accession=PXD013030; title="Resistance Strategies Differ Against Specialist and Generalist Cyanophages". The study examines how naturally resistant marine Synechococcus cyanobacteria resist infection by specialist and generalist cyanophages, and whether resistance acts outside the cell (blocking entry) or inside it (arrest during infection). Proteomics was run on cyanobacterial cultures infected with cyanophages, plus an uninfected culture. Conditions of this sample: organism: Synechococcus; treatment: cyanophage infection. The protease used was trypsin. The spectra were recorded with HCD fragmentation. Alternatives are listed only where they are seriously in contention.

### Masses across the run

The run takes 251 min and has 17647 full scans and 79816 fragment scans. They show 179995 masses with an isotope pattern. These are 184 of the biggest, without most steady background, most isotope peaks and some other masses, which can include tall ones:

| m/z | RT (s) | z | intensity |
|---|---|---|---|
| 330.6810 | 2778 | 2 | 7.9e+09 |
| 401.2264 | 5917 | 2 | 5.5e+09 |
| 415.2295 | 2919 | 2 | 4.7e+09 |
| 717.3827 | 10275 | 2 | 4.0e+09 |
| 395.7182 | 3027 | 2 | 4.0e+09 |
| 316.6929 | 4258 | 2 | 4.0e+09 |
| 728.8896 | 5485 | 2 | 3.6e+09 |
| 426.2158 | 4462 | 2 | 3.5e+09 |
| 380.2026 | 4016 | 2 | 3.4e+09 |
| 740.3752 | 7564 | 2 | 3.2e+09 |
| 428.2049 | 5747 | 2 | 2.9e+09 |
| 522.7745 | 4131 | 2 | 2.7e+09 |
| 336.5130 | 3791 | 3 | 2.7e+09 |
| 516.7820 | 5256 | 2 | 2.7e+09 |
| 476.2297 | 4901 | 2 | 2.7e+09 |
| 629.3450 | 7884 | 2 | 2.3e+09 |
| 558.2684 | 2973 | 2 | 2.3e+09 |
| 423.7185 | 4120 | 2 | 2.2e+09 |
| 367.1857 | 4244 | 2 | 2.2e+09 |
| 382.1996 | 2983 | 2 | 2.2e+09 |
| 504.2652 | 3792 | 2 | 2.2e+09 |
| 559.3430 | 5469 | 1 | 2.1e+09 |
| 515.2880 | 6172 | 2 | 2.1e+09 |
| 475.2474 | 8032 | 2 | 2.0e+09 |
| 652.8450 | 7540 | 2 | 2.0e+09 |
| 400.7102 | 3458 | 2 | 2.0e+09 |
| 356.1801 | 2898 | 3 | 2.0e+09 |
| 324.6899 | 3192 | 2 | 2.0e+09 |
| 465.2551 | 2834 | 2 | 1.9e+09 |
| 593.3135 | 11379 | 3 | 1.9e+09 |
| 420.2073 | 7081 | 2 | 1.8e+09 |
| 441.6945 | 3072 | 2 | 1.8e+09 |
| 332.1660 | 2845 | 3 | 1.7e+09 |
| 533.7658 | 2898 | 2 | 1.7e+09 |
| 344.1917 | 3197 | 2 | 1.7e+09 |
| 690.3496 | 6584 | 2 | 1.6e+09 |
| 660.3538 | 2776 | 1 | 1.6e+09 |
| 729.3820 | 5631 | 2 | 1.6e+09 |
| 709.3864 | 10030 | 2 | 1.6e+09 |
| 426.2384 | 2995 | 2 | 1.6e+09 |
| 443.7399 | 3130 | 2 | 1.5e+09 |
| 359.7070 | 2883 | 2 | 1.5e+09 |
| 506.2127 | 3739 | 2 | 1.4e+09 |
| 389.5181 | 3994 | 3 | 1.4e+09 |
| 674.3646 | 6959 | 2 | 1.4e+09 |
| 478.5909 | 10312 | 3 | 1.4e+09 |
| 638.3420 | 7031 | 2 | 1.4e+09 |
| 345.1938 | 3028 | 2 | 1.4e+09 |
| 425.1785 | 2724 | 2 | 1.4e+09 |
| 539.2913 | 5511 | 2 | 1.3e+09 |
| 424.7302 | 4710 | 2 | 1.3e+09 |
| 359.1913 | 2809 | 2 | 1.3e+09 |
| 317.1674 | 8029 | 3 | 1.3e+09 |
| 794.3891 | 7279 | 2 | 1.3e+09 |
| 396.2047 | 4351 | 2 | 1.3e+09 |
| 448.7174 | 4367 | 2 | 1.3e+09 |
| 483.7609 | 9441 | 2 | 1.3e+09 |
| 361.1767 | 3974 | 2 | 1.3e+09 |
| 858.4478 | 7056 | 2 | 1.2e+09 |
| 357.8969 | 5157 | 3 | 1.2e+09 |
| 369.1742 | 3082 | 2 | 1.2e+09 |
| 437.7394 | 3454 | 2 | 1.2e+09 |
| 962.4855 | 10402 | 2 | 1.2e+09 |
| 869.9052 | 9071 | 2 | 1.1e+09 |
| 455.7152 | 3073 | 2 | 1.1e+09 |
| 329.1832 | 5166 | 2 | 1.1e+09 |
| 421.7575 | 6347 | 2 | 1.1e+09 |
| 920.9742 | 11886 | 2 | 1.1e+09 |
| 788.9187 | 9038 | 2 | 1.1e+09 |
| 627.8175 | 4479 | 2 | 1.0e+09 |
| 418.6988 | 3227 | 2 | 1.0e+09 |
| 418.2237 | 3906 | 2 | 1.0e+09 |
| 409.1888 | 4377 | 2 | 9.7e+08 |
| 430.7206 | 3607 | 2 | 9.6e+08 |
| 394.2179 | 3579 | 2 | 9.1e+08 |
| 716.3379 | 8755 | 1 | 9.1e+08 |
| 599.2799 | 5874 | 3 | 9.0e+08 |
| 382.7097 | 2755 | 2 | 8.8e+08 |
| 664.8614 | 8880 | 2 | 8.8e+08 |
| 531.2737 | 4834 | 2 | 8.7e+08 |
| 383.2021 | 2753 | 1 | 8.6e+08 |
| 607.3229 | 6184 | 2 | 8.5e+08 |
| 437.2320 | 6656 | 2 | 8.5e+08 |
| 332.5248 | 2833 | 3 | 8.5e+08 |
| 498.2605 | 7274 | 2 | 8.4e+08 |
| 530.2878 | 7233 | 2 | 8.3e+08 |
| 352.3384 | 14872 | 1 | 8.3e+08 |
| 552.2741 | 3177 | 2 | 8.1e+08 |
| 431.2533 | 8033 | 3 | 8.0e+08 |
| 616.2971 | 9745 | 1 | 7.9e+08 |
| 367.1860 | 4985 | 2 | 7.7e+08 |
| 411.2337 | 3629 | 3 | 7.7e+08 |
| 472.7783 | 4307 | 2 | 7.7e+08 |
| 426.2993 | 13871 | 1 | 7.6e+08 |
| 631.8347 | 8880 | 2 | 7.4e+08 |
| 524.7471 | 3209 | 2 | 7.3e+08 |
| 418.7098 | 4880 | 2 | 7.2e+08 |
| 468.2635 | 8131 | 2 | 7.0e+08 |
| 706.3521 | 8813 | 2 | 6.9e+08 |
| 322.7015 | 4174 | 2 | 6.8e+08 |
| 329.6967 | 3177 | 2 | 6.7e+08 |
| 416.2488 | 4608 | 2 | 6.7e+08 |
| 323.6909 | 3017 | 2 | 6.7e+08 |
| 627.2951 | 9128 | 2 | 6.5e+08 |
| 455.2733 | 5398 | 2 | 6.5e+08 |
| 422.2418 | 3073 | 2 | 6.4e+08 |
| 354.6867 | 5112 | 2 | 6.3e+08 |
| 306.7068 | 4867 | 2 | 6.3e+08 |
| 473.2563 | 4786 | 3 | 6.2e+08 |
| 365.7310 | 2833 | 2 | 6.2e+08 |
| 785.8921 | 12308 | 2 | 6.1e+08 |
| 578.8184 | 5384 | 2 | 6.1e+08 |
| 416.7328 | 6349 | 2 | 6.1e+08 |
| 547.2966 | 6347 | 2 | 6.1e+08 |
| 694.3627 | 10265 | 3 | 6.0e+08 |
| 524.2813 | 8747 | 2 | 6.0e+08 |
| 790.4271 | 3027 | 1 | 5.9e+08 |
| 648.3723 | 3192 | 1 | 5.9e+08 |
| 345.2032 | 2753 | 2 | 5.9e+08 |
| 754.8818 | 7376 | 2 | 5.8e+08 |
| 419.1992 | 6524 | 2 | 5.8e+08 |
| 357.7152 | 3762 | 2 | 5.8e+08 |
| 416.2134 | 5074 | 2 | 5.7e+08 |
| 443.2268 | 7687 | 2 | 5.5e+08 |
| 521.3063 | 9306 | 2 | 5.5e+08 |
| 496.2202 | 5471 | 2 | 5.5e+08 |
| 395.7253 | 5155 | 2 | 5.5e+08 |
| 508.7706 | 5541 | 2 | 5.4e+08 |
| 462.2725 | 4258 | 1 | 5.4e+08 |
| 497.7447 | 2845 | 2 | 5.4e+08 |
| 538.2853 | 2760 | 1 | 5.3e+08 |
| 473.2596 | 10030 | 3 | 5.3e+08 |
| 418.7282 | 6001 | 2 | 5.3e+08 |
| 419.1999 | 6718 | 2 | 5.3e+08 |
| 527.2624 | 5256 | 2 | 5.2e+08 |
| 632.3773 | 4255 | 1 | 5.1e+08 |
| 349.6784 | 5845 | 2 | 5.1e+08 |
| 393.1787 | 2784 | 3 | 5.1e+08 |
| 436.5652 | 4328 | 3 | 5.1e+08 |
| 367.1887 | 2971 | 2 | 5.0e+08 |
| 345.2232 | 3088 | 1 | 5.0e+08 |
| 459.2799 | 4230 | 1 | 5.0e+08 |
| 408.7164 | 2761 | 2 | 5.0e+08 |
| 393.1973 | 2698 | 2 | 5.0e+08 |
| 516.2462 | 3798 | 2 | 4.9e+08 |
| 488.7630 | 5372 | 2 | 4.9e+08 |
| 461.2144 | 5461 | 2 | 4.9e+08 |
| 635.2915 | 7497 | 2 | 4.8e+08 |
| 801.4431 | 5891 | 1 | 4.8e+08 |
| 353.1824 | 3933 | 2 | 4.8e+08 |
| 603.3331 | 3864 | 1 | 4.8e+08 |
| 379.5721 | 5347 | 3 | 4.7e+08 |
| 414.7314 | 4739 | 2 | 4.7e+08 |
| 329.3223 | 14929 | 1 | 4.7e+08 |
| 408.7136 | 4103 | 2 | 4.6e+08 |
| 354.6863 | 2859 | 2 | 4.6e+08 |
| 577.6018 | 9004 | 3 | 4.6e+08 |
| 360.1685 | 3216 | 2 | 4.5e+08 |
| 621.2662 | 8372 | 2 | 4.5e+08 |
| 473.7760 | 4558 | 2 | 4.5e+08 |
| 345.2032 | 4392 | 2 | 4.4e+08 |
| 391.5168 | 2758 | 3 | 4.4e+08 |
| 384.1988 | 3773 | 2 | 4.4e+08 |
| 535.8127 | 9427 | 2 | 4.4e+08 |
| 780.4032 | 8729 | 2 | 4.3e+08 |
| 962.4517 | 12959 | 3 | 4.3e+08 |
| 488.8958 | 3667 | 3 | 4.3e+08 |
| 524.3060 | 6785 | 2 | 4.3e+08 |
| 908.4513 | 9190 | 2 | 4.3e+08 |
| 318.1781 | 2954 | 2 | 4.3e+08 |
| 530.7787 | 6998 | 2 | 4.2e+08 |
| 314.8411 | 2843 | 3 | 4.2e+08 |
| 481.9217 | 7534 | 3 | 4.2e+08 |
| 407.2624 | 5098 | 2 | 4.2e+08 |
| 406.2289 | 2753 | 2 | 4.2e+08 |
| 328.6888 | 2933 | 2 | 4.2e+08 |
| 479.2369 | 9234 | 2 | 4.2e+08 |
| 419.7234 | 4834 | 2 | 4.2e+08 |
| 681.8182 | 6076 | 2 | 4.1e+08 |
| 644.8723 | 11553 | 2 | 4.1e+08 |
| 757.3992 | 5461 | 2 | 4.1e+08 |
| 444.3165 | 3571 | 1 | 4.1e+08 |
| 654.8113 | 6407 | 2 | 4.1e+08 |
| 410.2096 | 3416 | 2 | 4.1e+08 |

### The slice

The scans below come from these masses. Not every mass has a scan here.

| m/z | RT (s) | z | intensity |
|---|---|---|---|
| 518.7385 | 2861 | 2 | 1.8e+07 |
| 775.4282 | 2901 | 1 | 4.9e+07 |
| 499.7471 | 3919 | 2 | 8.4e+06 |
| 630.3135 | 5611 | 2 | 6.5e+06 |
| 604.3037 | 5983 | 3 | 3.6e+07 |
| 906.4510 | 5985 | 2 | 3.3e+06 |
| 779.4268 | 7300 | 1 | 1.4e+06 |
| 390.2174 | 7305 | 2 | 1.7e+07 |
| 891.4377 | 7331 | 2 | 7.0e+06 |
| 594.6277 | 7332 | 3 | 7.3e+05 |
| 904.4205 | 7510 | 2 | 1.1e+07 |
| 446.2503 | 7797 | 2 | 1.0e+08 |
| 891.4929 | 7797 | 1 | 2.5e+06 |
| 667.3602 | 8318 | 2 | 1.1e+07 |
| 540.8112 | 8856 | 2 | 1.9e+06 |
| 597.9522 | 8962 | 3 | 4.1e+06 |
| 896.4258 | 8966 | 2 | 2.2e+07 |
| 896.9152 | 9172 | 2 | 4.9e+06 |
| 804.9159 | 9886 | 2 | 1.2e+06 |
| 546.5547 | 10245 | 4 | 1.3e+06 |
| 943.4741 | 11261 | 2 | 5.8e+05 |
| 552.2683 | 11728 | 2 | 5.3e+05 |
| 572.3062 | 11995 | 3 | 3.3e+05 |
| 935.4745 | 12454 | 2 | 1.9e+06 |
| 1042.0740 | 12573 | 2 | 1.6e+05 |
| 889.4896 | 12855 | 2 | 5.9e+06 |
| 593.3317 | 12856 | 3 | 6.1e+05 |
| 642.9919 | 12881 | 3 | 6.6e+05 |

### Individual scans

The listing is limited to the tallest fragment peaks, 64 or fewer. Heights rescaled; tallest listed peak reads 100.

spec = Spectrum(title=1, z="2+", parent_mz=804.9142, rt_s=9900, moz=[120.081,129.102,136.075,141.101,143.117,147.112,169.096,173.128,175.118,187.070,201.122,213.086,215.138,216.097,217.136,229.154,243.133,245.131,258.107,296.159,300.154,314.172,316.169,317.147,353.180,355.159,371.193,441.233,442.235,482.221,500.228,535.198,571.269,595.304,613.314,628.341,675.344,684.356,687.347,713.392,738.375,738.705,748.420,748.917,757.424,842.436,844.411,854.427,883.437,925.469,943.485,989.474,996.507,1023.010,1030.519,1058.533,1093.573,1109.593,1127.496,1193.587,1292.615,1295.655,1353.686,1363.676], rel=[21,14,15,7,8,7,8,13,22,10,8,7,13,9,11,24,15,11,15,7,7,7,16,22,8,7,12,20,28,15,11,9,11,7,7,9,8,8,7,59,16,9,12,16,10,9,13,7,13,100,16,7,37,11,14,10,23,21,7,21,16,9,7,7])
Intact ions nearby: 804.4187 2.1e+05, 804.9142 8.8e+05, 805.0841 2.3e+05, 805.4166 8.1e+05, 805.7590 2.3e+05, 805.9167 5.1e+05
Peak assignments: y(1) +R at 175.118, y(6) at 713.392, y(8) +PD at 925.469, y(9) +A at 996.507, y(10) +L at 1109.593, y(12) +GE at 1295.655, b(2) +EL at 243.133, b(3) +A at 314.172, b(4) +G at 371.193, b(5) +E at 500.228, b(6) +L at 613.314, b(7) +A at 684.356, y(13)-17^2 at 675.344, b(3)-18 at 296.159, b(4)-18 at 353.180, b(5)-18 at 482.221, b(6)-18 at 595.304, a(2) at 215.138, internal AGE at 258.107, internal GEL at 300.154
Rank 1: ELAGELAPDPLNVDR
Probability: 99%

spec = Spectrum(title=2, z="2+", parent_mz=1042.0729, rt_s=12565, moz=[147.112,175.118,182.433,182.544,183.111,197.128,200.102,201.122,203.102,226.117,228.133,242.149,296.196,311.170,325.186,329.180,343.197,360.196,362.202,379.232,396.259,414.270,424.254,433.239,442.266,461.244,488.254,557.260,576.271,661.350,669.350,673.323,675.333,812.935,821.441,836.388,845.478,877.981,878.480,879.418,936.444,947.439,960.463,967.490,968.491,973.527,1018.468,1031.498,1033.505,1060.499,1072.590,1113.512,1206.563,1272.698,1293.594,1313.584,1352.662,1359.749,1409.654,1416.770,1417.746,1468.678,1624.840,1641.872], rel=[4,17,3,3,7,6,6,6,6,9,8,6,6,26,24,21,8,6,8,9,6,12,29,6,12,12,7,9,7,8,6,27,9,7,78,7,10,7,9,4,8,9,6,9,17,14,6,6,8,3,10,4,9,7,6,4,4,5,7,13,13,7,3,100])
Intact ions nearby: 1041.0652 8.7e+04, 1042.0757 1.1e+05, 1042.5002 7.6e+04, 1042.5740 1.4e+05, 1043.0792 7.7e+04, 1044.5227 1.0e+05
Peak assignments: y(1) +K at 147.112, y(4) +GGT at 362.202, y(5) +A at 433.239, y(7) +DL at 661.350, y(9) +AI at 845.478, y(10) +Q at 973.527, y(11) +V at 1072.590, y(13) +SL at 1272.698, y(14) +S at 1359.749, y(15) +G at 1416.770, y(17) +PQ at 1641.872, y(17)^2 at 821.441, y(18)^2 +L at 877.981, b(3) +GAV at 228.133, b(4) +T at 329.180, b(5) +L at 442.266, y(17)-17 at 1624.840, y(17)-17^2 at 812.935, b(4)-18 at 311.170, b(5)-18 at 424.254, a(5) at 414.270, internal VT-18 at 183.111, internal QA at 200.102, internal VT at 201.122, internal PQ at 226.117, internal LAG at 242.149, y(18)^2 M+1 at 878.480
Rank 1: GAVTLPQGSSLVQAIDLAGGTK
Probability: 99%

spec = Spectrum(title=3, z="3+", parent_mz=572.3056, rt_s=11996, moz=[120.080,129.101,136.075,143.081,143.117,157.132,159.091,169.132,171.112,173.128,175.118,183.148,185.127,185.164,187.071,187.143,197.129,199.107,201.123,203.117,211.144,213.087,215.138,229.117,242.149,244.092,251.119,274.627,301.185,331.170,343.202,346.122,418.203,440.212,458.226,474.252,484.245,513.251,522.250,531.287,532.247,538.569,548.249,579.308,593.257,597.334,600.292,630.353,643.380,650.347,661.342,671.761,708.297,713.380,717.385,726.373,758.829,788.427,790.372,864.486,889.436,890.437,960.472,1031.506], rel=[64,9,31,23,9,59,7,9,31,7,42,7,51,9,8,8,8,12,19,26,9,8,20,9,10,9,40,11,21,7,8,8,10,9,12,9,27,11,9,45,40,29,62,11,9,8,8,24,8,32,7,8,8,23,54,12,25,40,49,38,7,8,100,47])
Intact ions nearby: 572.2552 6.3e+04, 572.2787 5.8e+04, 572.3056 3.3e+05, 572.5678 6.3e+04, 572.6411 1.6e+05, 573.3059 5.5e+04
Peak assignments: y(1) +R at 175.118, y(4) +PM(ox)E at 548.249, y(4)^2 at 274.627, y(5)^2 +L at 331.170, y(6) +E at 790.372, y(7) +V at 889.436, b(2) +AA at 143.081, b(7) at 600.292, b(8) +L at 713.380, y(5)-64 at 597.334, y(6)-64 at 726.373, y(7) M+1 at 890.437
Rank 1: AAAADSLLLVELPM(ox)ER
Probability: 99%

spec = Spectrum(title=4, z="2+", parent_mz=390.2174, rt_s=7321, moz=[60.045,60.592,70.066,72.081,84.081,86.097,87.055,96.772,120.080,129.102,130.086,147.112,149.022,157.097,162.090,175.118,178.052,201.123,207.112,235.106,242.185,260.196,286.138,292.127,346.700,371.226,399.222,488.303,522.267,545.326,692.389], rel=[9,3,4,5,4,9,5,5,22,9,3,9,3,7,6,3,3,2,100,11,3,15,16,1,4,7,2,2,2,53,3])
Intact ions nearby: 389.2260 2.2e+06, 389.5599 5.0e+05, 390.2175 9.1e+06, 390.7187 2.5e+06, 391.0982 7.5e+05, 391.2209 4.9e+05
Peak assignments: y(1) +K at 147.112, y(2) +L at 260.196, y(4) +VE at 488.303, y(5) +G at 545.326, y(6) +F at 692.389, y(6)^2 at 346.700, b(2) +SF at 235.106, b(3) +G at 292.127, y(1)-18 at 129.102, y(1)-17 at 130.086, y(2)-18 at 242.185, y(3)-18 at 371.226, a(1) at 60.045, a(2) at 207.112, internal GV at 157.097, internal GVE at 286.138, internal GVEL at 399.222, imm(V) at 72.081, imm(K-17) at 84.081, imm(L/I) at 86.097, imm(F) at 120.080
Rank 1: SFGVELK
Probability: 99%

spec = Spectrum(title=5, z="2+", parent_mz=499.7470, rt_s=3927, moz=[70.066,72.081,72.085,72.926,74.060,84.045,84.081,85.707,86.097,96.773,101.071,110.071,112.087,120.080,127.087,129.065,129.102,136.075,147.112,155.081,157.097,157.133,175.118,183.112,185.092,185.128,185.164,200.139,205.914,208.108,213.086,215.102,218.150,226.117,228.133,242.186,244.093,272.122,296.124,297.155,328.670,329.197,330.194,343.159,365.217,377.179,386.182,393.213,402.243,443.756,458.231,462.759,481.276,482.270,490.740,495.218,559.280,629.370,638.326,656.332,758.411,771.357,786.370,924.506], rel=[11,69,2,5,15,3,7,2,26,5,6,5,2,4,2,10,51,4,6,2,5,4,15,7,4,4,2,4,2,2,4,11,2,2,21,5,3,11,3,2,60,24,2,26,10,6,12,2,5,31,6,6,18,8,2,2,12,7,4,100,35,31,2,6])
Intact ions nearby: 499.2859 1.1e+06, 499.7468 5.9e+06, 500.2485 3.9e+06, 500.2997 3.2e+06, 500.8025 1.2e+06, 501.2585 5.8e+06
Peak assignments: y(1) +R at 175.118, y(4) +EPG at 458.231, y(5) +T at 559.280, y(6) +P at 656.332, y(6)^2 at 328.670, y(7) +D at 771.357, y(7)^2 at 386.182, b(2) +AG at 129.065, b(3) +V at 228.133, b(4) +D at 343.159, y(6)-18 at 638.326, y(7)-18^2 at 377.179, a(2) at 101.071, a(3) at 200.139, precursor-18^2 at 490.740, internal PG-28 at 127.087, internal GV-28 at 129.102, internal PG at 155.081, internal GV at 157.097, internal DP-28 at 185.092, internal DP at 213.086, internal VD at 215.102, internal GVD at 272.122, imm(P) at 70.066, imm(V) at 72.081, imm(T) at 74.060, imm(E-18) at 84.045, imm(R-17) at 112.087
Rank 1: AGVDPTEPGR
Probability: 99%

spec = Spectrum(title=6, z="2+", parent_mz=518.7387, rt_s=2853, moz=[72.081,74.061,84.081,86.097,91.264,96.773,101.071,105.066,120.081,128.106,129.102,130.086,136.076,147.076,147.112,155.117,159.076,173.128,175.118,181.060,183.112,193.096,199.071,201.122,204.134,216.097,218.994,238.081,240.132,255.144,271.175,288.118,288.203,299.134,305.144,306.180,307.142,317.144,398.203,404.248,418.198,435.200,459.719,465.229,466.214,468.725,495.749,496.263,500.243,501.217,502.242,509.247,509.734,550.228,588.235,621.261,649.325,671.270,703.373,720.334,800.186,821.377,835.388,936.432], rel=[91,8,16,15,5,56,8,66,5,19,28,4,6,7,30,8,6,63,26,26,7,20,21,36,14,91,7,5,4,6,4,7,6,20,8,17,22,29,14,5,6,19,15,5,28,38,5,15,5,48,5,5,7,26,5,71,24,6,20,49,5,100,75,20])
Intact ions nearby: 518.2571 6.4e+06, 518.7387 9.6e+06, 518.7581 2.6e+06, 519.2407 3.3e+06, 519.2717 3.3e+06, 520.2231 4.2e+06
Peak assignments: y(1) +K at 147.112, y(2) +C(cam) at 307.142, y(3) +Q at 435.200, y(4) +D at 550.228, y(5) +A at 621.261, y(6) +V at 720.334, y(7) +T at 821.377, b(2) +SQ at 216.097, b(3) +T at 317.144, y(1)-18 at 129.102, y(1)-17 at 130.086, y(8)-18^2 at 466.214, b(2)-17 at 199.071, b(3)-18 at 299.134, b(4)-18 at 398.203, precursor-18^2 at 509.734, internal TV-28 at 173.128, internal TV-18 at 183.112, internal TV at 201.122, imm(V) at 72.081, imm(T) at 74.061, imm(K-17) at 84.081, imm(Q) at 101.071
Rank 1: SQTVADQC(cam)K
Probability: 99%

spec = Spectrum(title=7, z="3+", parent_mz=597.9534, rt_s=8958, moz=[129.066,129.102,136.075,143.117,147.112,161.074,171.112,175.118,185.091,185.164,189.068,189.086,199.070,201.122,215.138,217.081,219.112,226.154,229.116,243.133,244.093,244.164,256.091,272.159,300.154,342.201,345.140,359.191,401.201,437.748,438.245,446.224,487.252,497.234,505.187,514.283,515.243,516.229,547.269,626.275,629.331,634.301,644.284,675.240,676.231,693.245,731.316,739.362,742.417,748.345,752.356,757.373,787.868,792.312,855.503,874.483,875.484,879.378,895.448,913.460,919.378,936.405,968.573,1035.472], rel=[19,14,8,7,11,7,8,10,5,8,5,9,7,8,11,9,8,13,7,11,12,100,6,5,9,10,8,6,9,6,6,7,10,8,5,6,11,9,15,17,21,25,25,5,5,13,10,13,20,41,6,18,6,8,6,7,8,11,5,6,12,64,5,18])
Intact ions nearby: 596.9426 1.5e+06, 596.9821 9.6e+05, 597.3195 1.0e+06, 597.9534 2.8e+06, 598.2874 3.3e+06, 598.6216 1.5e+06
Peak assignments: y(1) +K at 147.112, y(2) +P at 244.164, y(3) +D at 359.191, y(4) +S at 446.224, y(5) +T at 547.269, y(6) +S at 634.301, y(7) +N at 748.345, y(8) +M at 879.378, y(9) +G at 936.405, y(10) +V at 1035.472, b(2) +GA at 129.066, b(3) +D at 244.093, b(4) +T at 345.140, b(6) +GL at 515.243, b(7) +E at 644.284, b(8) +I at 757.373, b(10) +VG at 913.460, y(1)-18 at 129.102, y(2)-18 at 226.154, y(7)-17 at 731.316, y(9)-17 at 919.378, b(6)-18 at 497.234, b(7)-18 at 626.275, b(8)-18 at 739.362, b(10)-18 at 895.448, a(6) at 487.252, internal GL-28 at 143.117, internal GM-28 at 161.074, internal GL at 171.112, internal GM at 189.068, internal ST at 189.086, internal DT-18 at 199.070, internal LE-28 at 215.138, internal DT at 217.081, internal LE at 243.133, internal TGL at 272.159, internal GLE at 300.154, internal TGLE at 401.201
Rank 1: GADTGLEIVGMNSTSDPK
Probability: 99%
Probably mixed in: EVLILGSGPGVR (2+), giving y(1) at 175.118, b(2) at 229.116, b(3) at 342.201, y(7) at 629.331, y(8) at 742.417, y(9) at 855.503

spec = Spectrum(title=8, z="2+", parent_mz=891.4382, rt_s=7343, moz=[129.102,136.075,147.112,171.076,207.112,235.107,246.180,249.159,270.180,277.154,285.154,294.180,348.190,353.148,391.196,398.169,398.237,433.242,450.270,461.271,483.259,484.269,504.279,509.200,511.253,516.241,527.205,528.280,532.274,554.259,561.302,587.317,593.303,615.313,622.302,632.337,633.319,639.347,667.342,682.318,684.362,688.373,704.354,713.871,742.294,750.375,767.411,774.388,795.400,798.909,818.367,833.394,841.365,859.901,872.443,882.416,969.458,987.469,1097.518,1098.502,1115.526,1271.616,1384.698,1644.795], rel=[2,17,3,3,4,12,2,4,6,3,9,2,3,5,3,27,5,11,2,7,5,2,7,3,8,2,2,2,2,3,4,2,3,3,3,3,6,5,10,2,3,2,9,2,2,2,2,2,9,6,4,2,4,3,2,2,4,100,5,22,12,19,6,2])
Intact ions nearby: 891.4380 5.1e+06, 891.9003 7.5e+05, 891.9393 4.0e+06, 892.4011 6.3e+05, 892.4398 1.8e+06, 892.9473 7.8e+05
Peak assignments: y(1) +K at 147.112, y(2) +V at 246.180, y(4) +SQ at 461.271, y(6) +GD at 633.319, y(7) +A at 704.354, y(8) +E at 833.394, y(10) +PG at 987.469, y(11) +Q at 1115.526, y(12) +K(fo) at 1271.616, y(13) +L at 1384.698, y(14)^2 +Y at 774.388, b(2) +YA at 235.107, b(3) +Y at 398.169, b(4) +L at 511.253, b(5) +K(fo) at 667.342, b(6) +Q at 795.400, y(1)-18 at 129.102, y(6)-18 at 615.313, y(10)-18 at 969.458, y(11)-18 at 1097.518, y(11)-17 at 1098.502, a(2) at 207.112, a(4) at 483.259, a(5) at 639.347, internal YL-28 at 249.159, internal LK(fo) at 270.180, internal YL at 277.154, internal K(fo)Q at 285.154, internal AYL at 348.190, internal LK(fo)Q at 398.237, internal YLK(fo) at 433.242, internal AYLK(fo) at 504.279, internal PGEAGD at 527.205, internal YLK(fo)Q at 561.302, imm(Y) at 136.075
Rank 1: YAYLK(fo)QPGEAGDSQVK
Probability: 90%

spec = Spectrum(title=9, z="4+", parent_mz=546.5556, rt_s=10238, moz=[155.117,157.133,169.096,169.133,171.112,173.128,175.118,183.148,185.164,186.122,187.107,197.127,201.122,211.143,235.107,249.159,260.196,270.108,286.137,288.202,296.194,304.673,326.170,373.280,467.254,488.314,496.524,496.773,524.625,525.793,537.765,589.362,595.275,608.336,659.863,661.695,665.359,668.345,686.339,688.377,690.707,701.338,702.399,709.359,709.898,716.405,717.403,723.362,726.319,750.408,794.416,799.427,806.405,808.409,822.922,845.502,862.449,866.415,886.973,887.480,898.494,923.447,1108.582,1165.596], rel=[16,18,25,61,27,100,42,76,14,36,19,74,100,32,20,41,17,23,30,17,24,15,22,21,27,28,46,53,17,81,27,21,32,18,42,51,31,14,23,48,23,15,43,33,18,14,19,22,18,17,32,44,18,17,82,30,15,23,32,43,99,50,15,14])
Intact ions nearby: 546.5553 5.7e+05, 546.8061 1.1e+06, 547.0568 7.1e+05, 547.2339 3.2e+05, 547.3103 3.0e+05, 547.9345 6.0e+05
Peak assignments: y(2) +LK at 260.196, y(3) +L at 373.280, y(6) +DVD at 702.399, y(8)^2 +YK(cam) at 525.793, y(9) +D at 1165.596, y(11)^2 +PI at 688.377, y(14)^2 +PGD at 822.922, y(15)^2 +K at 886.973, y(17)^3 +PI at 661.695, y(17)^4 at 496.524, y(18)^3 +S at 690.707, b(2) +LS at 201.122, a(2) at 173.128, internal PGD at 270.108, internal DPI at 326.170, internal PIKPGD at 608.336, y(17)^4 M+1 at 496.773, y(15)^2 M+1 at 887.480
Rank 1: LSPIKPGDPIDYK(cam)DVDLLK
Probability: 55%
Could also be: LSPIK(cam)PGDPIDYKDVDLLK (prob. 10%)

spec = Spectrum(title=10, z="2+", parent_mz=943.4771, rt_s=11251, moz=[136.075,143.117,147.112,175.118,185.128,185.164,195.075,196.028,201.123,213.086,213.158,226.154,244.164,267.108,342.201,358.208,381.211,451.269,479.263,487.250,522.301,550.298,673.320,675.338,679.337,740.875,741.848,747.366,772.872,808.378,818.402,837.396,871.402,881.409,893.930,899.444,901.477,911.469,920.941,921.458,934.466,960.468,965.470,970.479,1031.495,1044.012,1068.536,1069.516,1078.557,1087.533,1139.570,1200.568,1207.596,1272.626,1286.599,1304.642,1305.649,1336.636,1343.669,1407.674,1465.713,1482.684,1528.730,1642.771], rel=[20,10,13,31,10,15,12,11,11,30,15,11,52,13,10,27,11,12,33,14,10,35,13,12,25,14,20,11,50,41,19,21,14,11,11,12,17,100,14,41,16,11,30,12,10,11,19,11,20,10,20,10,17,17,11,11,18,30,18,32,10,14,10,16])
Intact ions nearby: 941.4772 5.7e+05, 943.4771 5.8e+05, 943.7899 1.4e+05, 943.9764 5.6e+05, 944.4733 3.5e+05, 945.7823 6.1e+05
Peak assignments: y(1) +K at 147.112, y(2) +P at 244.164, y(3) +N at 358.208, y(4) +E at 487.250, y(6) +M(ox)I at 747.366, y(7) +A at 818.402, y(8) +F at 965.470, y(9) +I at 1078.557, y(10) +E at 1207.596, y(11) +E at 1336.636, y(12) +A at 1407.674, y(13)^2 +H at 772.872, y(14)^2 +E at 837.396, y(15)^2 +L at 893.930, b(2) +VL at 213.158, b(3) +E at 342.201, b(4) +H at 479.263, b(5) +A at 550.298, b(6) +E at 679.337, b(7) +E at 808.378, b(8) +I at 921.458, b(9) +F at 1068.536, b(10) +A at 1139.570, b(11) +M(ox) at 1286.599, b(13) +IE at 1528.730, b(14) +N at 1642.771, y(2)-18 at 226.154, y(8)-64 at 901.477, y(12)-64 at 1343.669, y(13)-64^2 at 740.875, a(2) at 185.164, a(5) at 522.301, precursor-64^2 at 911.469, precursor-18^2 at 934.466, internal EH at 267.108
Rank 1: VLEHAEEIFAM(ox)IENPK
Probability: 90%

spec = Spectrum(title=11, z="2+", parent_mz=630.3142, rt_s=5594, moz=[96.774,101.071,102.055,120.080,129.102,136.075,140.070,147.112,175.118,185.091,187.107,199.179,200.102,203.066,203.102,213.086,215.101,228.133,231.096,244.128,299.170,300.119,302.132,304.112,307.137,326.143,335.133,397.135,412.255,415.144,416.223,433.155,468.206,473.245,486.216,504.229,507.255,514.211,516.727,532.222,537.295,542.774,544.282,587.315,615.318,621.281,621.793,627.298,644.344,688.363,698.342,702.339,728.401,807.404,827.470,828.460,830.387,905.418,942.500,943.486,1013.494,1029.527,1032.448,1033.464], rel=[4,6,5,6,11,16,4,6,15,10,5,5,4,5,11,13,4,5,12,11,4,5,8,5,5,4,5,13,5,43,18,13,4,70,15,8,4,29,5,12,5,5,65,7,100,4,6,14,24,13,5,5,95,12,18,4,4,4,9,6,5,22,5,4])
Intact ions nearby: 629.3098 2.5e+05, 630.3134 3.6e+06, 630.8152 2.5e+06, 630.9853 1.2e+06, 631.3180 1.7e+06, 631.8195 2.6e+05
Peak assignments: y(1) +R at 175.118, y(4) +PGS at 416.223, y(5) +G at 473.245, y(6) +A at 544.282, y(7) +A at 615.318, y(8) +L at 728.401, y(9) +V at 827.470, y(10) +D at 942.500, y(11) +S at 1029.527, b(2) +ET at 231.096, b(4) +SD at 433.155, b(5) +V at 532.222, b(2)-18 at 213.086, b(3)-18 at 300.119, b(4)-18 at 415.144, b(5)-18 at 514.211, b(6)-18 at 627.298, a(1) at 102.055, a(2) at 203.102, a(5) at 504.229, precursor-17^2 at 621.793, internal DV-28 at 187.107, internal AAG at 200.102, internal SD at 203.066, internal DV at 215.101, internal SDV at 302.132, internal TSD at 304.112
Rank 1: ETSDVLAAGPGSR
Probability: 99%

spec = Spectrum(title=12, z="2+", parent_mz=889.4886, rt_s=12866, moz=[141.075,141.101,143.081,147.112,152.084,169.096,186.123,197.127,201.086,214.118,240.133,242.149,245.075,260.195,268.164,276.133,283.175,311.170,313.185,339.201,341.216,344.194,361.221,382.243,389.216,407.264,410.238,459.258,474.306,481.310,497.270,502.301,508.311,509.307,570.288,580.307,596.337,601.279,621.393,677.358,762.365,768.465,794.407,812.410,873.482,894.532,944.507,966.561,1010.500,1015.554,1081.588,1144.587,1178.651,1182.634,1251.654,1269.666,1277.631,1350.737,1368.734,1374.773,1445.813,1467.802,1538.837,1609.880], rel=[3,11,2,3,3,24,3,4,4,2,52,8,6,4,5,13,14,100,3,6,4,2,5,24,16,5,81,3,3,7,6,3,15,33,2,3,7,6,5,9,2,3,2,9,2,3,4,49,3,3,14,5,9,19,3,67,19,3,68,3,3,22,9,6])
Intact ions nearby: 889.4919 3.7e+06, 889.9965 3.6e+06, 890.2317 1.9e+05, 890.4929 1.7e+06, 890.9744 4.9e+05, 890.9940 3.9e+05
Peak assignments: y(1) +K at 147.112, y(2) +L at 260.195, y(3) +F at 407.264, y(4) +T at 508.311, y(5) +I at 621.393, y(6) +F at 768.465, y(8) +PT at 966.561, y(9) +D at 1081.588, y(10) +T at 1182.634, y(11) +S at 1269.666, y(12) +V at 1368.734, y(13) +V at 1467.802, y(14) +A at 1538.837, y(15) +A at 1609.880, b(2) +PA at 169.096, b(3) +A at 240.133, b(4) +A at 311.170, b(5) +V at 410.238, b(6) +V at 509.307, b(7) +S at 596.337, b(9) +TD at 812.410, b(11) +PT at 1010.500, y(11)-18 at 1251.654, b(9)-18 at 794.407, a(2) at 141.101, a(4) at 283.175, a(5) at 382.243, a(6) at 481.310, internal AA at 143.081, internal AAA at 214.118, internal AAV at 242.149, internal AAAV at 313.185, internal AAVV at 341.216, internal PTFI at 459.258
Rank 1: PAAAVVSTDPTFITFLK
Probability: 99%

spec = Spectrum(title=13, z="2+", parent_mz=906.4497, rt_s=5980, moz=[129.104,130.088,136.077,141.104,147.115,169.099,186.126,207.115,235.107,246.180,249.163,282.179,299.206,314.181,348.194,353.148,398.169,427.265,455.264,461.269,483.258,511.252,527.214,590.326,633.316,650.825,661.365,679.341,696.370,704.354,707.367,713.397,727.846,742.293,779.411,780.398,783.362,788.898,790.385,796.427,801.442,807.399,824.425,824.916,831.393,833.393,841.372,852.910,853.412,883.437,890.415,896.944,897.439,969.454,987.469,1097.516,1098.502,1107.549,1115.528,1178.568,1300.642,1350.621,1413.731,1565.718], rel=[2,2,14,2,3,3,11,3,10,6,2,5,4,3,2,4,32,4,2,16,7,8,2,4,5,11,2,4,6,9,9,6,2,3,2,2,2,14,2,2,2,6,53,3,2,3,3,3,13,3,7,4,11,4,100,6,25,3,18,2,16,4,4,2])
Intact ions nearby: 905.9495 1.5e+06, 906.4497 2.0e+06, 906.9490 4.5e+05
Against scan 8, the neutral mass is about 30.02 Da heavier. Shared peaks include that scan's b(4), y(2), y(4), y(6), y(7), y(8), y(10) and y(11).
Peak assignments: y(2) +VK at 246.180, y(4) +SQ at 461.269, y(6) +GD at 633.316, y(7) +A at 704.354, y(8) +E at 833.393, y(9) +G at 890.415, y(10) +P at 987.469, y(11) +Q at 1115.528, b(2) +YA at 235.107, b(3) +Y at 398.169, b(4) +L at 511.252, y(1)-17 at 130.088, y(10)-18 at 969.454, y(11)-18 at 1097.516, y(11)-17 at 1098.502, b(5)-18 at 679.341, b(6)-18 at 807.399, a(4) at 483.258, precursor-18^2 at 897.439, imm(Y) at 136.077
Rank 1: YAYLK(cm)QPGEAGDSQVK
Probability: 75%

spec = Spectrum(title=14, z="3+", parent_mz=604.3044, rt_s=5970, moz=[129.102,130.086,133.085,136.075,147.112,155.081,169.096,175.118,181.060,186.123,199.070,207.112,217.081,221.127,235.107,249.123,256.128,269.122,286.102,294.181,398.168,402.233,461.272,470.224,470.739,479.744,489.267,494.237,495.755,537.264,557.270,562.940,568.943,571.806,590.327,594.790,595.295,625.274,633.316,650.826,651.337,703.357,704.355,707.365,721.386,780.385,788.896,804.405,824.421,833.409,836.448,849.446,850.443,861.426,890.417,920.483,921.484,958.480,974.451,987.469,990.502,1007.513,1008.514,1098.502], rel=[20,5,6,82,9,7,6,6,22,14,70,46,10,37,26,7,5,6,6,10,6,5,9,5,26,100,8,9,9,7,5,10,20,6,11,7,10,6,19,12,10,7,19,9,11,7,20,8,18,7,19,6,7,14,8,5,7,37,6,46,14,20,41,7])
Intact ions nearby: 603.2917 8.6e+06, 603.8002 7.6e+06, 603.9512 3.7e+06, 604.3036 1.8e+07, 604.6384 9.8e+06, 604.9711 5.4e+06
Compared with scan 8, the neutral mass is about 29.03 Da heavier. Recurring here: that scan's b(2), b(3), y(1), y(4), y(6), y(7) and y(10). Moved by the same mass, divided by the ion's charge: that scan's b(6) to 824.421, y(14)^2 to 788.896.
Peak assignments: y(1) +K at 147.112, y(4) +SQV at 461.272, y(6) +GD at 633.316, y(7) +A at 704.355, y(9) +GE at 890.417, y(10) +P at 987.469, y(10)^2 at 494.237, y(12)^2 +K(cam)Q at 650.826, y(13)^2 +L at 707.365, y(14)^2 +Y at 788.896, b(2) +YA at 235.107, b(3) +Y at 398.168, b(6) +LK(cam)Q at 824.421, b(7) +P at 921.484, y(1)-18 at 129.102, y(1)-17 at 130.086, y(11)-17 at 1098.502, y(14)-17^2 at 780.385, a(2) at 207.112, internal YLK(cam)Q at 590.327, imm(Y) at 136.075
Rank 1: YAYLK(cam)QPGEAGDSQVK
Probability: 75%

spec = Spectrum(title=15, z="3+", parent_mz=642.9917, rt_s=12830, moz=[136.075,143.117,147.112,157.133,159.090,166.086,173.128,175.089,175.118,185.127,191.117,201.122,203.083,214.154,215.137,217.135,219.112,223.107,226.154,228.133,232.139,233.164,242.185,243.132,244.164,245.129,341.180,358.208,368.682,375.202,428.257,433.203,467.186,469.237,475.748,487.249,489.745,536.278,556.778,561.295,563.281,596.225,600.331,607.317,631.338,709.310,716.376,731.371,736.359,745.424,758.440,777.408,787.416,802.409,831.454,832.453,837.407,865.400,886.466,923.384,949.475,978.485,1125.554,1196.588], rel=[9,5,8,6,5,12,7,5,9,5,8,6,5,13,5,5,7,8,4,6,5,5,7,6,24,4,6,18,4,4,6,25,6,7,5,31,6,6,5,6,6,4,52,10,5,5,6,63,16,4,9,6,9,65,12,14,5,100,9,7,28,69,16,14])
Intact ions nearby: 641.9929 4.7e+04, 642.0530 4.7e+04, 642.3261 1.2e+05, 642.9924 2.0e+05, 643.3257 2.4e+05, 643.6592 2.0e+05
Peak assignments: y(1) +K at 147.112, y(2) +P at 244.164, y(3) +N at 358.208, y(4) +E at 487.249, y(5) +I at 600.331, y(6) +M at 731.371, y(7) +A at 802.409, y(8) +F at 949.475, b(4) at 536.278, b(5) +A at 607.317, b(6) +E at 736.359, b(6)^2 at 368.682, b(7) +E at 865.400, b(7)^2 at 433.203, b(8) +I at 978.485, b(8)^2 at 489.745, b(9) +F at 1125.554, b(9)^2 at 563.281, b(10) +A at 1196.588, y(2)-18 at 226.154, y(3)-17 at 341.180, y(4)-18 at 469.237, a(7) at 837.407, internal AM-28 at 175.089, internal FA-28 at 191.117, internal AM at 203.083, internal LE-28 at 215.137, internal MI-28 at 217.135, internal FA at 219.112, internal LE at 243.132, internal MI at 245.129
Rank 1: VLEH(cam)AEEIFAMIENPK
Probability: 40%
Could also be: (cam)-VLEHAEEIFAMIENPK (prob. 15%); VLE(cam)HAEEIFAMIENPK (prob. 15%)

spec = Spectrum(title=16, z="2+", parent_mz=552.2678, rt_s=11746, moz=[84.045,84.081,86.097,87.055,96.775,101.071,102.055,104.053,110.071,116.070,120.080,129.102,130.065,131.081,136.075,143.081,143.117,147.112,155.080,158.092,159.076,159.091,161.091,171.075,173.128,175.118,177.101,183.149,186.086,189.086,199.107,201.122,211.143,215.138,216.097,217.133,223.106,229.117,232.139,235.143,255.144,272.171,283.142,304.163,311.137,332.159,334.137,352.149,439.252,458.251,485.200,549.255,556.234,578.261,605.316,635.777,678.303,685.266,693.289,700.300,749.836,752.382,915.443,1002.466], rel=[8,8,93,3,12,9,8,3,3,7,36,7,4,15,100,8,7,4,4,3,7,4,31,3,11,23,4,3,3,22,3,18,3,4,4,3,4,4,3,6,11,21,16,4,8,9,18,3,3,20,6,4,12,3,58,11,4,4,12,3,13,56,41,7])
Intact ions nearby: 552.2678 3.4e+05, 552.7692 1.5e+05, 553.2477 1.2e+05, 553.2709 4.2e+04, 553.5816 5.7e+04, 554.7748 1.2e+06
Peak assignments: y(1) +R at 175.118, y(2) +P at 272.171, y(3) +W at 458.251, y(4) +F at 605.316, y(5) +F at 752.382, y(6) +Y at 915.443, y(7) +S at 1002.466, b(2) +TS at 189.086, b(3) +Y at 352.149, y(1)-17 at 158.092, y(2)-17 at 255.144, b(2)-18 at 171.075, b(3)-18 at 334.137, a(2) at 161.091, internal YF-28 at 283.142, internal YF at 311.137, imm(F) at 120.080, imm(Y) at 136.075, imm(W) at 159.091
Rank 1: TSYFFWPR
Probability: 99%

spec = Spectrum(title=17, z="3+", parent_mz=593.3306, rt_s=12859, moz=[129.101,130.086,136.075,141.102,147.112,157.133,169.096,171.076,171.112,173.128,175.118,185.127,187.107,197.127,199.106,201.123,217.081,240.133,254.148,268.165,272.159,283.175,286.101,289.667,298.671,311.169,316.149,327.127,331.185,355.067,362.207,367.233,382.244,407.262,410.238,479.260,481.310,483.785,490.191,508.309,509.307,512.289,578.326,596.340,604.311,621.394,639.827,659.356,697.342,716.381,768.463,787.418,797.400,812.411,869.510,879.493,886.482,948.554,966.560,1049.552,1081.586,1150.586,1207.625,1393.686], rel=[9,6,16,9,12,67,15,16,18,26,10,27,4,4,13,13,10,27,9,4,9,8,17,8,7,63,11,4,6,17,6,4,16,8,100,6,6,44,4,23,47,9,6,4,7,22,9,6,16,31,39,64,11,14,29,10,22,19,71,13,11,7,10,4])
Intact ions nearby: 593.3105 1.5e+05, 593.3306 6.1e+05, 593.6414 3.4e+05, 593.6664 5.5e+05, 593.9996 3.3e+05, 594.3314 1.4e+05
The same neutral mass as scan 12, in a different charge state and at about the same time. The peaks in common include that scan's b(9), y(1), y(3), y(4), y(5), y(6), y(8) and y(9).
Peak assignments: y(1) +K at 147.112, y(3) +FL at 407.262, y(4) +T at 508.309, y(5) +I at 621.394, y(6) +F at 768.463, y(7) +T at 869.510, y(8) +P at 966.560, y(8)^2 at 483.785, y(9) +D at 1081.586, b(2) +PA at 169.096, b(3) +A at 240.133, b(4) +A at 311.169, b(5) +V at 410.238, b(6) +V at 509.307, b(7) +S at 596.340, b(9) +TD at 812.411, y(1)-18 at 129.101, y(1)-17 at 130.086, y(8)-18 at 948.554, b(7)-18 at 578.326, a(2) at 141.102, a(4) at 283.175, a(5) at 382.244, a(6) at 481.310, internal AV at 171.112, internal VS at 187.107, internal PT at 199.106, internal TD at 217.081, internal TFI at 362.207
Rank 1: PAAAVVSTDPTFITFLK
Probability: 99%

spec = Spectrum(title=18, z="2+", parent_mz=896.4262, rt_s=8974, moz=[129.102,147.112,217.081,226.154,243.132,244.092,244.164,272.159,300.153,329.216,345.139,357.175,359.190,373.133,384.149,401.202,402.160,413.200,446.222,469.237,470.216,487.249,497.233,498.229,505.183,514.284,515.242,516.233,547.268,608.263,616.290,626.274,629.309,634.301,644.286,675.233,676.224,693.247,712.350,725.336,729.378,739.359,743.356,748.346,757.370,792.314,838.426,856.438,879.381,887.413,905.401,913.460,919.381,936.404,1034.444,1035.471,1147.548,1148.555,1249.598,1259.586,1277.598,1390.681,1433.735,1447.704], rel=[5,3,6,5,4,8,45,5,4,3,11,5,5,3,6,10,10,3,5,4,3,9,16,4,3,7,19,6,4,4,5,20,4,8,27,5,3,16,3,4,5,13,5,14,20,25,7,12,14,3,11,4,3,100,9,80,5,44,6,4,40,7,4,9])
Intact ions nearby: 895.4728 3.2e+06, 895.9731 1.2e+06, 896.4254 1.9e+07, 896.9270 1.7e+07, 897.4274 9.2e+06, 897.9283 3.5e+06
The same neutral mass as scan 7, at another charge and at about the same time. Recurring here: scan 7's y(3), y(4), y(5), y(6), y(7), y(8), y(9) and y(10).
Peak assignments: y(1) +K at 147.112, y(2) +P at 244.164, y(3) +D at 359.190, y(4) +S at 446.222, y(5) +T at 547.268, y(6) +S at 634.301, y(7) +N at 748.346, y(8) +M at 879.381, y(9) +G at 936.404, y(10) +V at 1035.471, y(11) +I at 1148.555, y(12) +E at 1277.598, y(13) +L at 1390.681, y(14) +G at 1447.704, b(3) +GAD at 244.092, b(4) +T at 345.139, b(5) +G at 402.160, b(6) +L at 515.242, b(7) +E at 644.286, b(8) +I at 757.370, b(9) +V at 856.438, b(10) +G at 913.460, y(1)-18 at 129.102, y(2)-18 at 226.154, y(6)-18 at 616.290, y(9)-17 at 919.381, y(12)-18 at 1259.586, b(5)-18 at 384.149, b(6)-18 at 497.233, b(7)-18 at 626.274, b(8)-18 at 739.359, b(9)-18 at 838.426, a(6) at 487.249, a(8) at 729.378, precursor-18^2 at 887.413, internal DT at 217.081, internal LE at 243.132, internal TGL at 272.159, internal GLE at 300.153, internal TGLE at 401.202
Rank 1: GADTGLEIVGMNSTSDPK
Probability: 99%

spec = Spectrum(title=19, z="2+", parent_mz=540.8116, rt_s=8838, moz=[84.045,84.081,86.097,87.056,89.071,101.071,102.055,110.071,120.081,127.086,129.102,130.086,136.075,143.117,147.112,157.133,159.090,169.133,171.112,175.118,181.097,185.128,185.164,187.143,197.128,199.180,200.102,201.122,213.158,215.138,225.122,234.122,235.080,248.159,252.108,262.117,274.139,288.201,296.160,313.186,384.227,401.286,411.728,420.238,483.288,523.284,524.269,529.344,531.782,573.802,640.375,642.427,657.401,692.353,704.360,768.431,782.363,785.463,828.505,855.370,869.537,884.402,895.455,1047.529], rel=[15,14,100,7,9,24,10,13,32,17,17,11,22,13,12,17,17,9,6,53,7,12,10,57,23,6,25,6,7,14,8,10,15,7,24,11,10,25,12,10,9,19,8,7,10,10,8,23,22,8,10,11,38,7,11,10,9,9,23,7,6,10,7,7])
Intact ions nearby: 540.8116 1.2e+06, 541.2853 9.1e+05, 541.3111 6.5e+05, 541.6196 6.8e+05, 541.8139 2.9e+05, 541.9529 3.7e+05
Peak assignments: y(1) +R at 175.118, y(2) +L at 288.201, y(3) +L at 401.286, y(4) +Q at 529.344, y(5) +Q at 657.401, y(6) +Q at 785.463, b(2) +(pyro)-QI at 225.122, b(3) +A at 296.160, y(5)-17 at 640.375, y(6)-17 at 768.431, y(7)-17^2 at 420.238, a(1) at 84.045, a(2) at 197.128, internal IAQ at 313.186, internal QQLL at 483.288, imm(L/I) at 86.097, imm(Q) at 101.071
Rank 1: (pyro)-QIAQQQLLR
Probability: 99%

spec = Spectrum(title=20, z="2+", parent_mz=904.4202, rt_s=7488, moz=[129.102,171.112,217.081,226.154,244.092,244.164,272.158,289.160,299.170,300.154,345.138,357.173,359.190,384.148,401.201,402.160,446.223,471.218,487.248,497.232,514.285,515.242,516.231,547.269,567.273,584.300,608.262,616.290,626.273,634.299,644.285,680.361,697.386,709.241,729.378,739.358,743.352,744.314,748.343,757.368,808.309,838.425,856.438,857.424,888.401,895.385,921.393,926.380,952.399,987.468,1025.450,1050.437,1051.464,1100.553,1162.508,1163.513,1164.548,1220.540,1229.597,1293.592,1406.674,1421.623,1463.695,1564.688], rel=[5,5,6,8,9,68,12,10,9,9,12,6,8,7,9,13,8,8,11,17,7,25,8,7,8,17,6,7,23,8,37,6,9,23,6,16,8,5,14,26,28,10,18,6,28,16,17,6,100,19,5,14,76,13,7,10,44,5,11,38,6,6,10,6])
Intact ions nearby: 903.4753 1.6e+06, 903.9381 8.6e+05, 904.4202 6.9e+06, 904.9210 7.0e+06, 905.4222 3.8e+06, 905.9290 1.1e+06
Relative to scan 7, the neutral mass is about 15.99 Da heavier. Shared peaks include scan 7's b(7), b(8), y(2), y(3), y(4), y(5), y(6) and y(7). Shifted by that mass: that scan's y(8) to 895.385, y(9) to 952.399, y(10) to 1051.464.
Peak assignments: y(2) +PK at 244.164, y(3) +D at 359.190, y(4) +S at 446.223, y(5) +T at 547.269, y(6) +S at 634.299, y(7) +N at 748.343, y(8) +M(ox) at 895.385, y(9) +G at 952.399, y(10) +V at 1051.464, y(11) +I at 1164.548, y(12) +E at 1293.592, y(13) +L at 1406.674, y(14) +G at 1463.695, b(3) +GAD at 244.092, b(4) +T at 345.138, b(5) +G at 402.160, b(6) +L at 515.242, b(7) +E at 644.285, b(8) +I at 757.368, b(9) +V at 856.438, y(1)-18 at 129.102, y(2)-18 at 226.154, y(6)-18 at 616.290, y(9)-64 at 888.401, y(10)-64 at 987.468, y(11)-64 at 1100.553, y(12)-64 at 1229.597, b(5)-18 at 384.148, b(6)-18 at 497.232, b(7)-18 at 626.273, b(8)-18 at 739.358, b(9)-18 at 838.425, a(6) at 487.248, a(8) at 729.378, internal GL at 171.112, internal DT at 217.081, internal TGL at 272.158, internal GLE at 300.154, internal TGLE at 401.201
Rank 1: GADTGLEIVGM(ox)NSTSDPK
Probability: 99%

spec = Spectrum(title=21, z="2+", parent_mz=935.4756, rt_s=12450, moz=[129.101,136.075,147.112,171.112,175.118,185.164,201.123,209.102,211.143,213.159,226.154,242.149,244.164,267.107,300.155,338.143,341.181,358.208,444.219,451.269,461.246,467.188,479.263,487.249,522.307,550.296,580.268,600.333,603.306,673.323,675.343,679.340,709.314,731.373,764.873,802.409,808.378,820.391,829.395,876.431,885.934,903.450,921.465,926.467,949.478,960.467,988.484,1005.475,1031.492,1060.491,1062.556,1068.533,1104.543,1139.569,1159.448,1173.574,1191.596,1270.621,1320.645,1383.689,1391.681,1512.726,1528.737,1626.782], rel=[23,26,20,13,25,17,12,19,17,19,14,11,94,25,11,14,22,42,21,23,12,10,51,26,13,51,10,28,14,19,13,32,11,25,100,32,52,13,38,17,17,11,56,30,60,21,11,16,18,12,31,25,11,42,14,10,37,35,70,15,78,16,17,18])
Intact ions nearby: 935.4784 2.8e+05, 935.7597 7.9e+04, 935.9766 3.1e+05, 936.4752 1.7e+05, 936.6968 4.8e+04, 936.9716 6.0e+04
Compared with scan 10, this peptide measures about 16.00 Da lighter. The peaks in common include that scan's b(7), b(8), b(9), b(10), y(1), y(2), y(3) and y(4). Moved by the same mass: that scan's b(13) to 1512.726, b(14) to 1626.782, y(6) to 731.373, y(7) to 802.409, y(8) to 949.478.
Peak assignments: y(1) +K at 147.112, y(2) +P at 244.164, y(3) +N at 358.208, y(4) +E at 487.249, y(5) +I at 600.333, y(6) +M at 731.373, y(7) +A at 802.409, y(8) +F at 949.478, y(9) +I at 1062.556, y(10) +E at 1191.596, y(11) +E at 1320.645, y(12) +A at 1391.681, y(13) +H at 1528.737, y(13)^2 at 764.873, y(14)^2 +E at 829.395, y(15)^2 +L at 885.934, b(2) +VL at 213.159, b(4) +EH at 479.263, b(5) +A at 550.296, b(6) +E at 679.340, b(7) +E at 808.378, b(8) +I at 921.465, b(9) +F at 1068.533, b(10) +A at 1139.569, b(12) +MI at 1383.689, b(13) +E at 1512.726, b(14) +N at 1626.782, y(1)-18 at 129.101, y(2)-18 at 226.154, y(3)-17 at 341.181, y(14)-18^2 at 820.391, b(8)-18 at 903.450, a(2) at 185.164, precursor-18^2 at 926.467, internal HA at 209.102, internal EH at 267.107, internal EHA at 338.143, internal EHAE at 467.188
Rank 1: VLEHAEEIFAMIENPK
Probability: 99%

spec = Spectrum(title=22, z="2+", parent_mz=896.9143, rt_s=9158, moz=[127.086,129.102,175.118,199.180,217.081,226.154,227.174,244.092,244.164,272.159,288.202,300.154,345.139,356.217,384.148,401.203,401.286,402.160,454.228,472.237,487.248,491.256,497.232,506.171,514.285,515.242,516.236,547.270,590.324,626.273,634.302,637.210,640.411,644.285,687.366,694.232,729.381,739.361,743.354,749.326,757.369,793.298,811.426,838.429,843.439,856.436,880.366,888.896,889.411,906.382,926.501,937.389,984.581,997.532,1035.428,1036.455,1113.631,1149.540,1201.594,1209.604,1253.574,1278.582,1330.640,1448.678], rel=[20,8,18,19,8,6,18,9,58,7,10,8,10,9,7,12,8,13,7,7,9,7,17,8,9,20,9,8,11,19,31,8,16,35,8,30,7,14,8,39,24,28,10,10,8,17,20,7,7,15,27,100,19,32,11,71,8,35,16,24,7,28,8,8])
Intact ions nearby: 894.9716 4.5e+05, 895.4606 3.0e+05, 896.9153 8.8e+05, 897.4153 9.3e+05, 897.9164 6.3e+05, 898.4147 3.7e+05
Against scan 7, the neutral mass is about 0.98 Da heavier. Shared peaks include scan 7's b(3), b(4), b(6), b(7), b(8), y(2), y(5) and y(6). Moved by the same mass: that scan's y(7) to 749.326, y(8) to 880.366, y(9) to 937.389, y(10) to 1036.455.
Peak assignments: y(2) +PK at 244.164, y(5) +TSD at 547.270, y(6) +S at 634.302, y(7) +N(deam) at 749.326, y(8) +M at 880.366, y(9) +G at 937.389, y(10) +V at 1036.455, y(11) +I at 1149.540, y(12) +E at 1278.582, y(14) +GL at 1448.678, b(3) +GAD at 244.092, b(4) +T at 345.139, b(5) +G at 402.160, b(6) +L at 515.242, b(7) +E at 644.285, b(8) +I at 757.369, b(9) +V at 856.436, y(1)-18 at 129.102, y(2)-18 at 226.154, b(5)-18 at 384.148, b(6)-18 at 497.232, b(7)-18 at 626.273, b(8)-18 at 739.361, b(9)-18 at 838.429, a(6) at 487.248, internal DT at 217.081, internal TGL at 272.159, internal GLE at 300.154, internal LEI at 356.217, internal TGLE at 401.203
Rank 1: GADTGLEIVGMN(deam)STSDPK
Probability: 99%

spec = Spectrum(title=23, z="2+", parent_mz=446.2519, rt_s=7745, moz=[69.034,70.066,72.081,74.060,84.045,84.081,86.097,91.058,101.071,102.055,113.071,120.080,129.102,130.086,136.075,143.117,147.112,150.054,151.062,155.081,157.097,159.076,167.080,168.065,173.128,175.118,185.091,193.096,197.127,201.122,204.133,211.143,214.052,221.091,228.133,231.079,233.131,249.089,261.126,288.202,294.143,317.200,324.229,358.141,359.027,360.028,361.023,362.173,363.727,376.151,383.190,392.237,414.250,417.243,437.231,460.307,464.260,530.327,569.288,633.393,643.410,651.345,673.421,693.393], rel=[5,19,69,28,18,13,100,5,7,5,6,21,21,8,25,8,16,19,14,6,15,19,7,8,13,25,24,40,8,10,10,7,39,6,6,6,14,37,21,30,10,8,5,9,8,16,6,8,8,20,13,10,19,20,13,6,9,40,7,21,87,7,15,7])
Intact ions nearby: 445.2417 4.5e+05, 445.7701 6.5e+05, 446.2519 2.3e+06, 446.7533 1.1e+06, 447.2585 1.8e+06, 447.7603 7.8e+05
Peak assignments: y(1) +R at 175.118, y(2) +I at 288.202, y(3) +E at 417.243, y(4) +L at 530.327, y(5) +L at 643.410, b(2) +TM(ox) at 249.089, b(3) +L at 362.173, b(2)-64 at 185.091, b(2)-18 at 231.079, a(1) at 74.060, a(2) at 221.091, precursor-64^2 at 414.250, imm(E-18) at 84.045, imm(L/I) at 86.097, imm(E) at 102.055
Rank 1: TM(ox)LLEIR
Probability: 99%

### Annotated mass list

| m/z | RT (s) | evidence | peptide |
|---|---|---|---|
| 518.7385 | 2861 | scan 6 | SQTVADQC(cam)K |
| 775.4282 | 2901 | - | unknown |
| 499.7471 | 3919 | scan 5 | AGVDPTEPGR |
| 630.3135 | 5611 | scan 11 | ETSDVLAAGPGSR |
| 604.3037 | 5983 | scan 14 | YAYLK(cam)QPGEAGDSQVK (uncertain) |
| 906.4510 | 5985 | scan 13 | YAYLK(cm)QPGEAGDSQVK (uncertain) |
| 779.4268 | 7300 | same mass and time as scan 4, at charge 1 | SFGVELK |
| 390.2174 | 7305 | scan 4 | SFGVELK |
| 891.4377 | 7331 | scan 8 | YAYLK(fo)QPGEAGDSQVK |
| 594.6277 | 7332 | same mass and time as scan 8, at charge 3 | YAYLK(fo)QPGEAGDSQVK |
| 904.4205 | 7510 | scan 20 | GADTGLEIVGM(ox)NSTSDPK |
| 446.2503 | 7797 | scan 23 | TM(ox)LLEIR |
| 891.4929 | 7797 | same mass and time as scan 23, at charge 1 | TM(ox)LLEIR |
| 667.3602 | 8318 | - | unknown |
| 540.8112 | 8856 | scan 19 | (pyro)-QIAQQQLLR |
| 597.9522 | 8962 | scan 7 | GADTGLEIVGMNSTSDPK |
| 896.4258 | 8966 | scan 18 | GADTGLEIVGMNSTSDPK |
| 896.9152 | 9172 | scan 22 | GADTGLEIVGMN(deam)STSDPK |
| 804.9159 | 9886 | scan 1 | ELAGELAPDPLNVDR |
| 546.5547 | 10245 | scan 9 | LSPIKPGDPIDYK(cam)DVDLLK (uncertain) |
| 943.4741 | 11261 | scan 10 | VLEHAEEIFAM(ox)IENPK |
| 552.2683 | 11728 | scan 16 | TSYFFWPR |
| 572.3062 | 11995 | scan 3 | AAAADSLLLVELPM(ox)ER |
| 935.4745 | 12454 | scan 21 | VLEHAEEIFAMIENPK |
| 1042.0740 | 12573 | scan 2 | GAVTLPQGSSLVQAIDLAGGTK |
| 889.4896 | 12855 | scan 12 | PAAAVVSTDPTFITFLK |
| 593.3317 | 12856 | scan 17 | PAAAVVSTDPTFITFLK |
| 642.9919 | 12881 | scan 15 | VLEH(cam)AEEIFAMIENPK (only a guess) |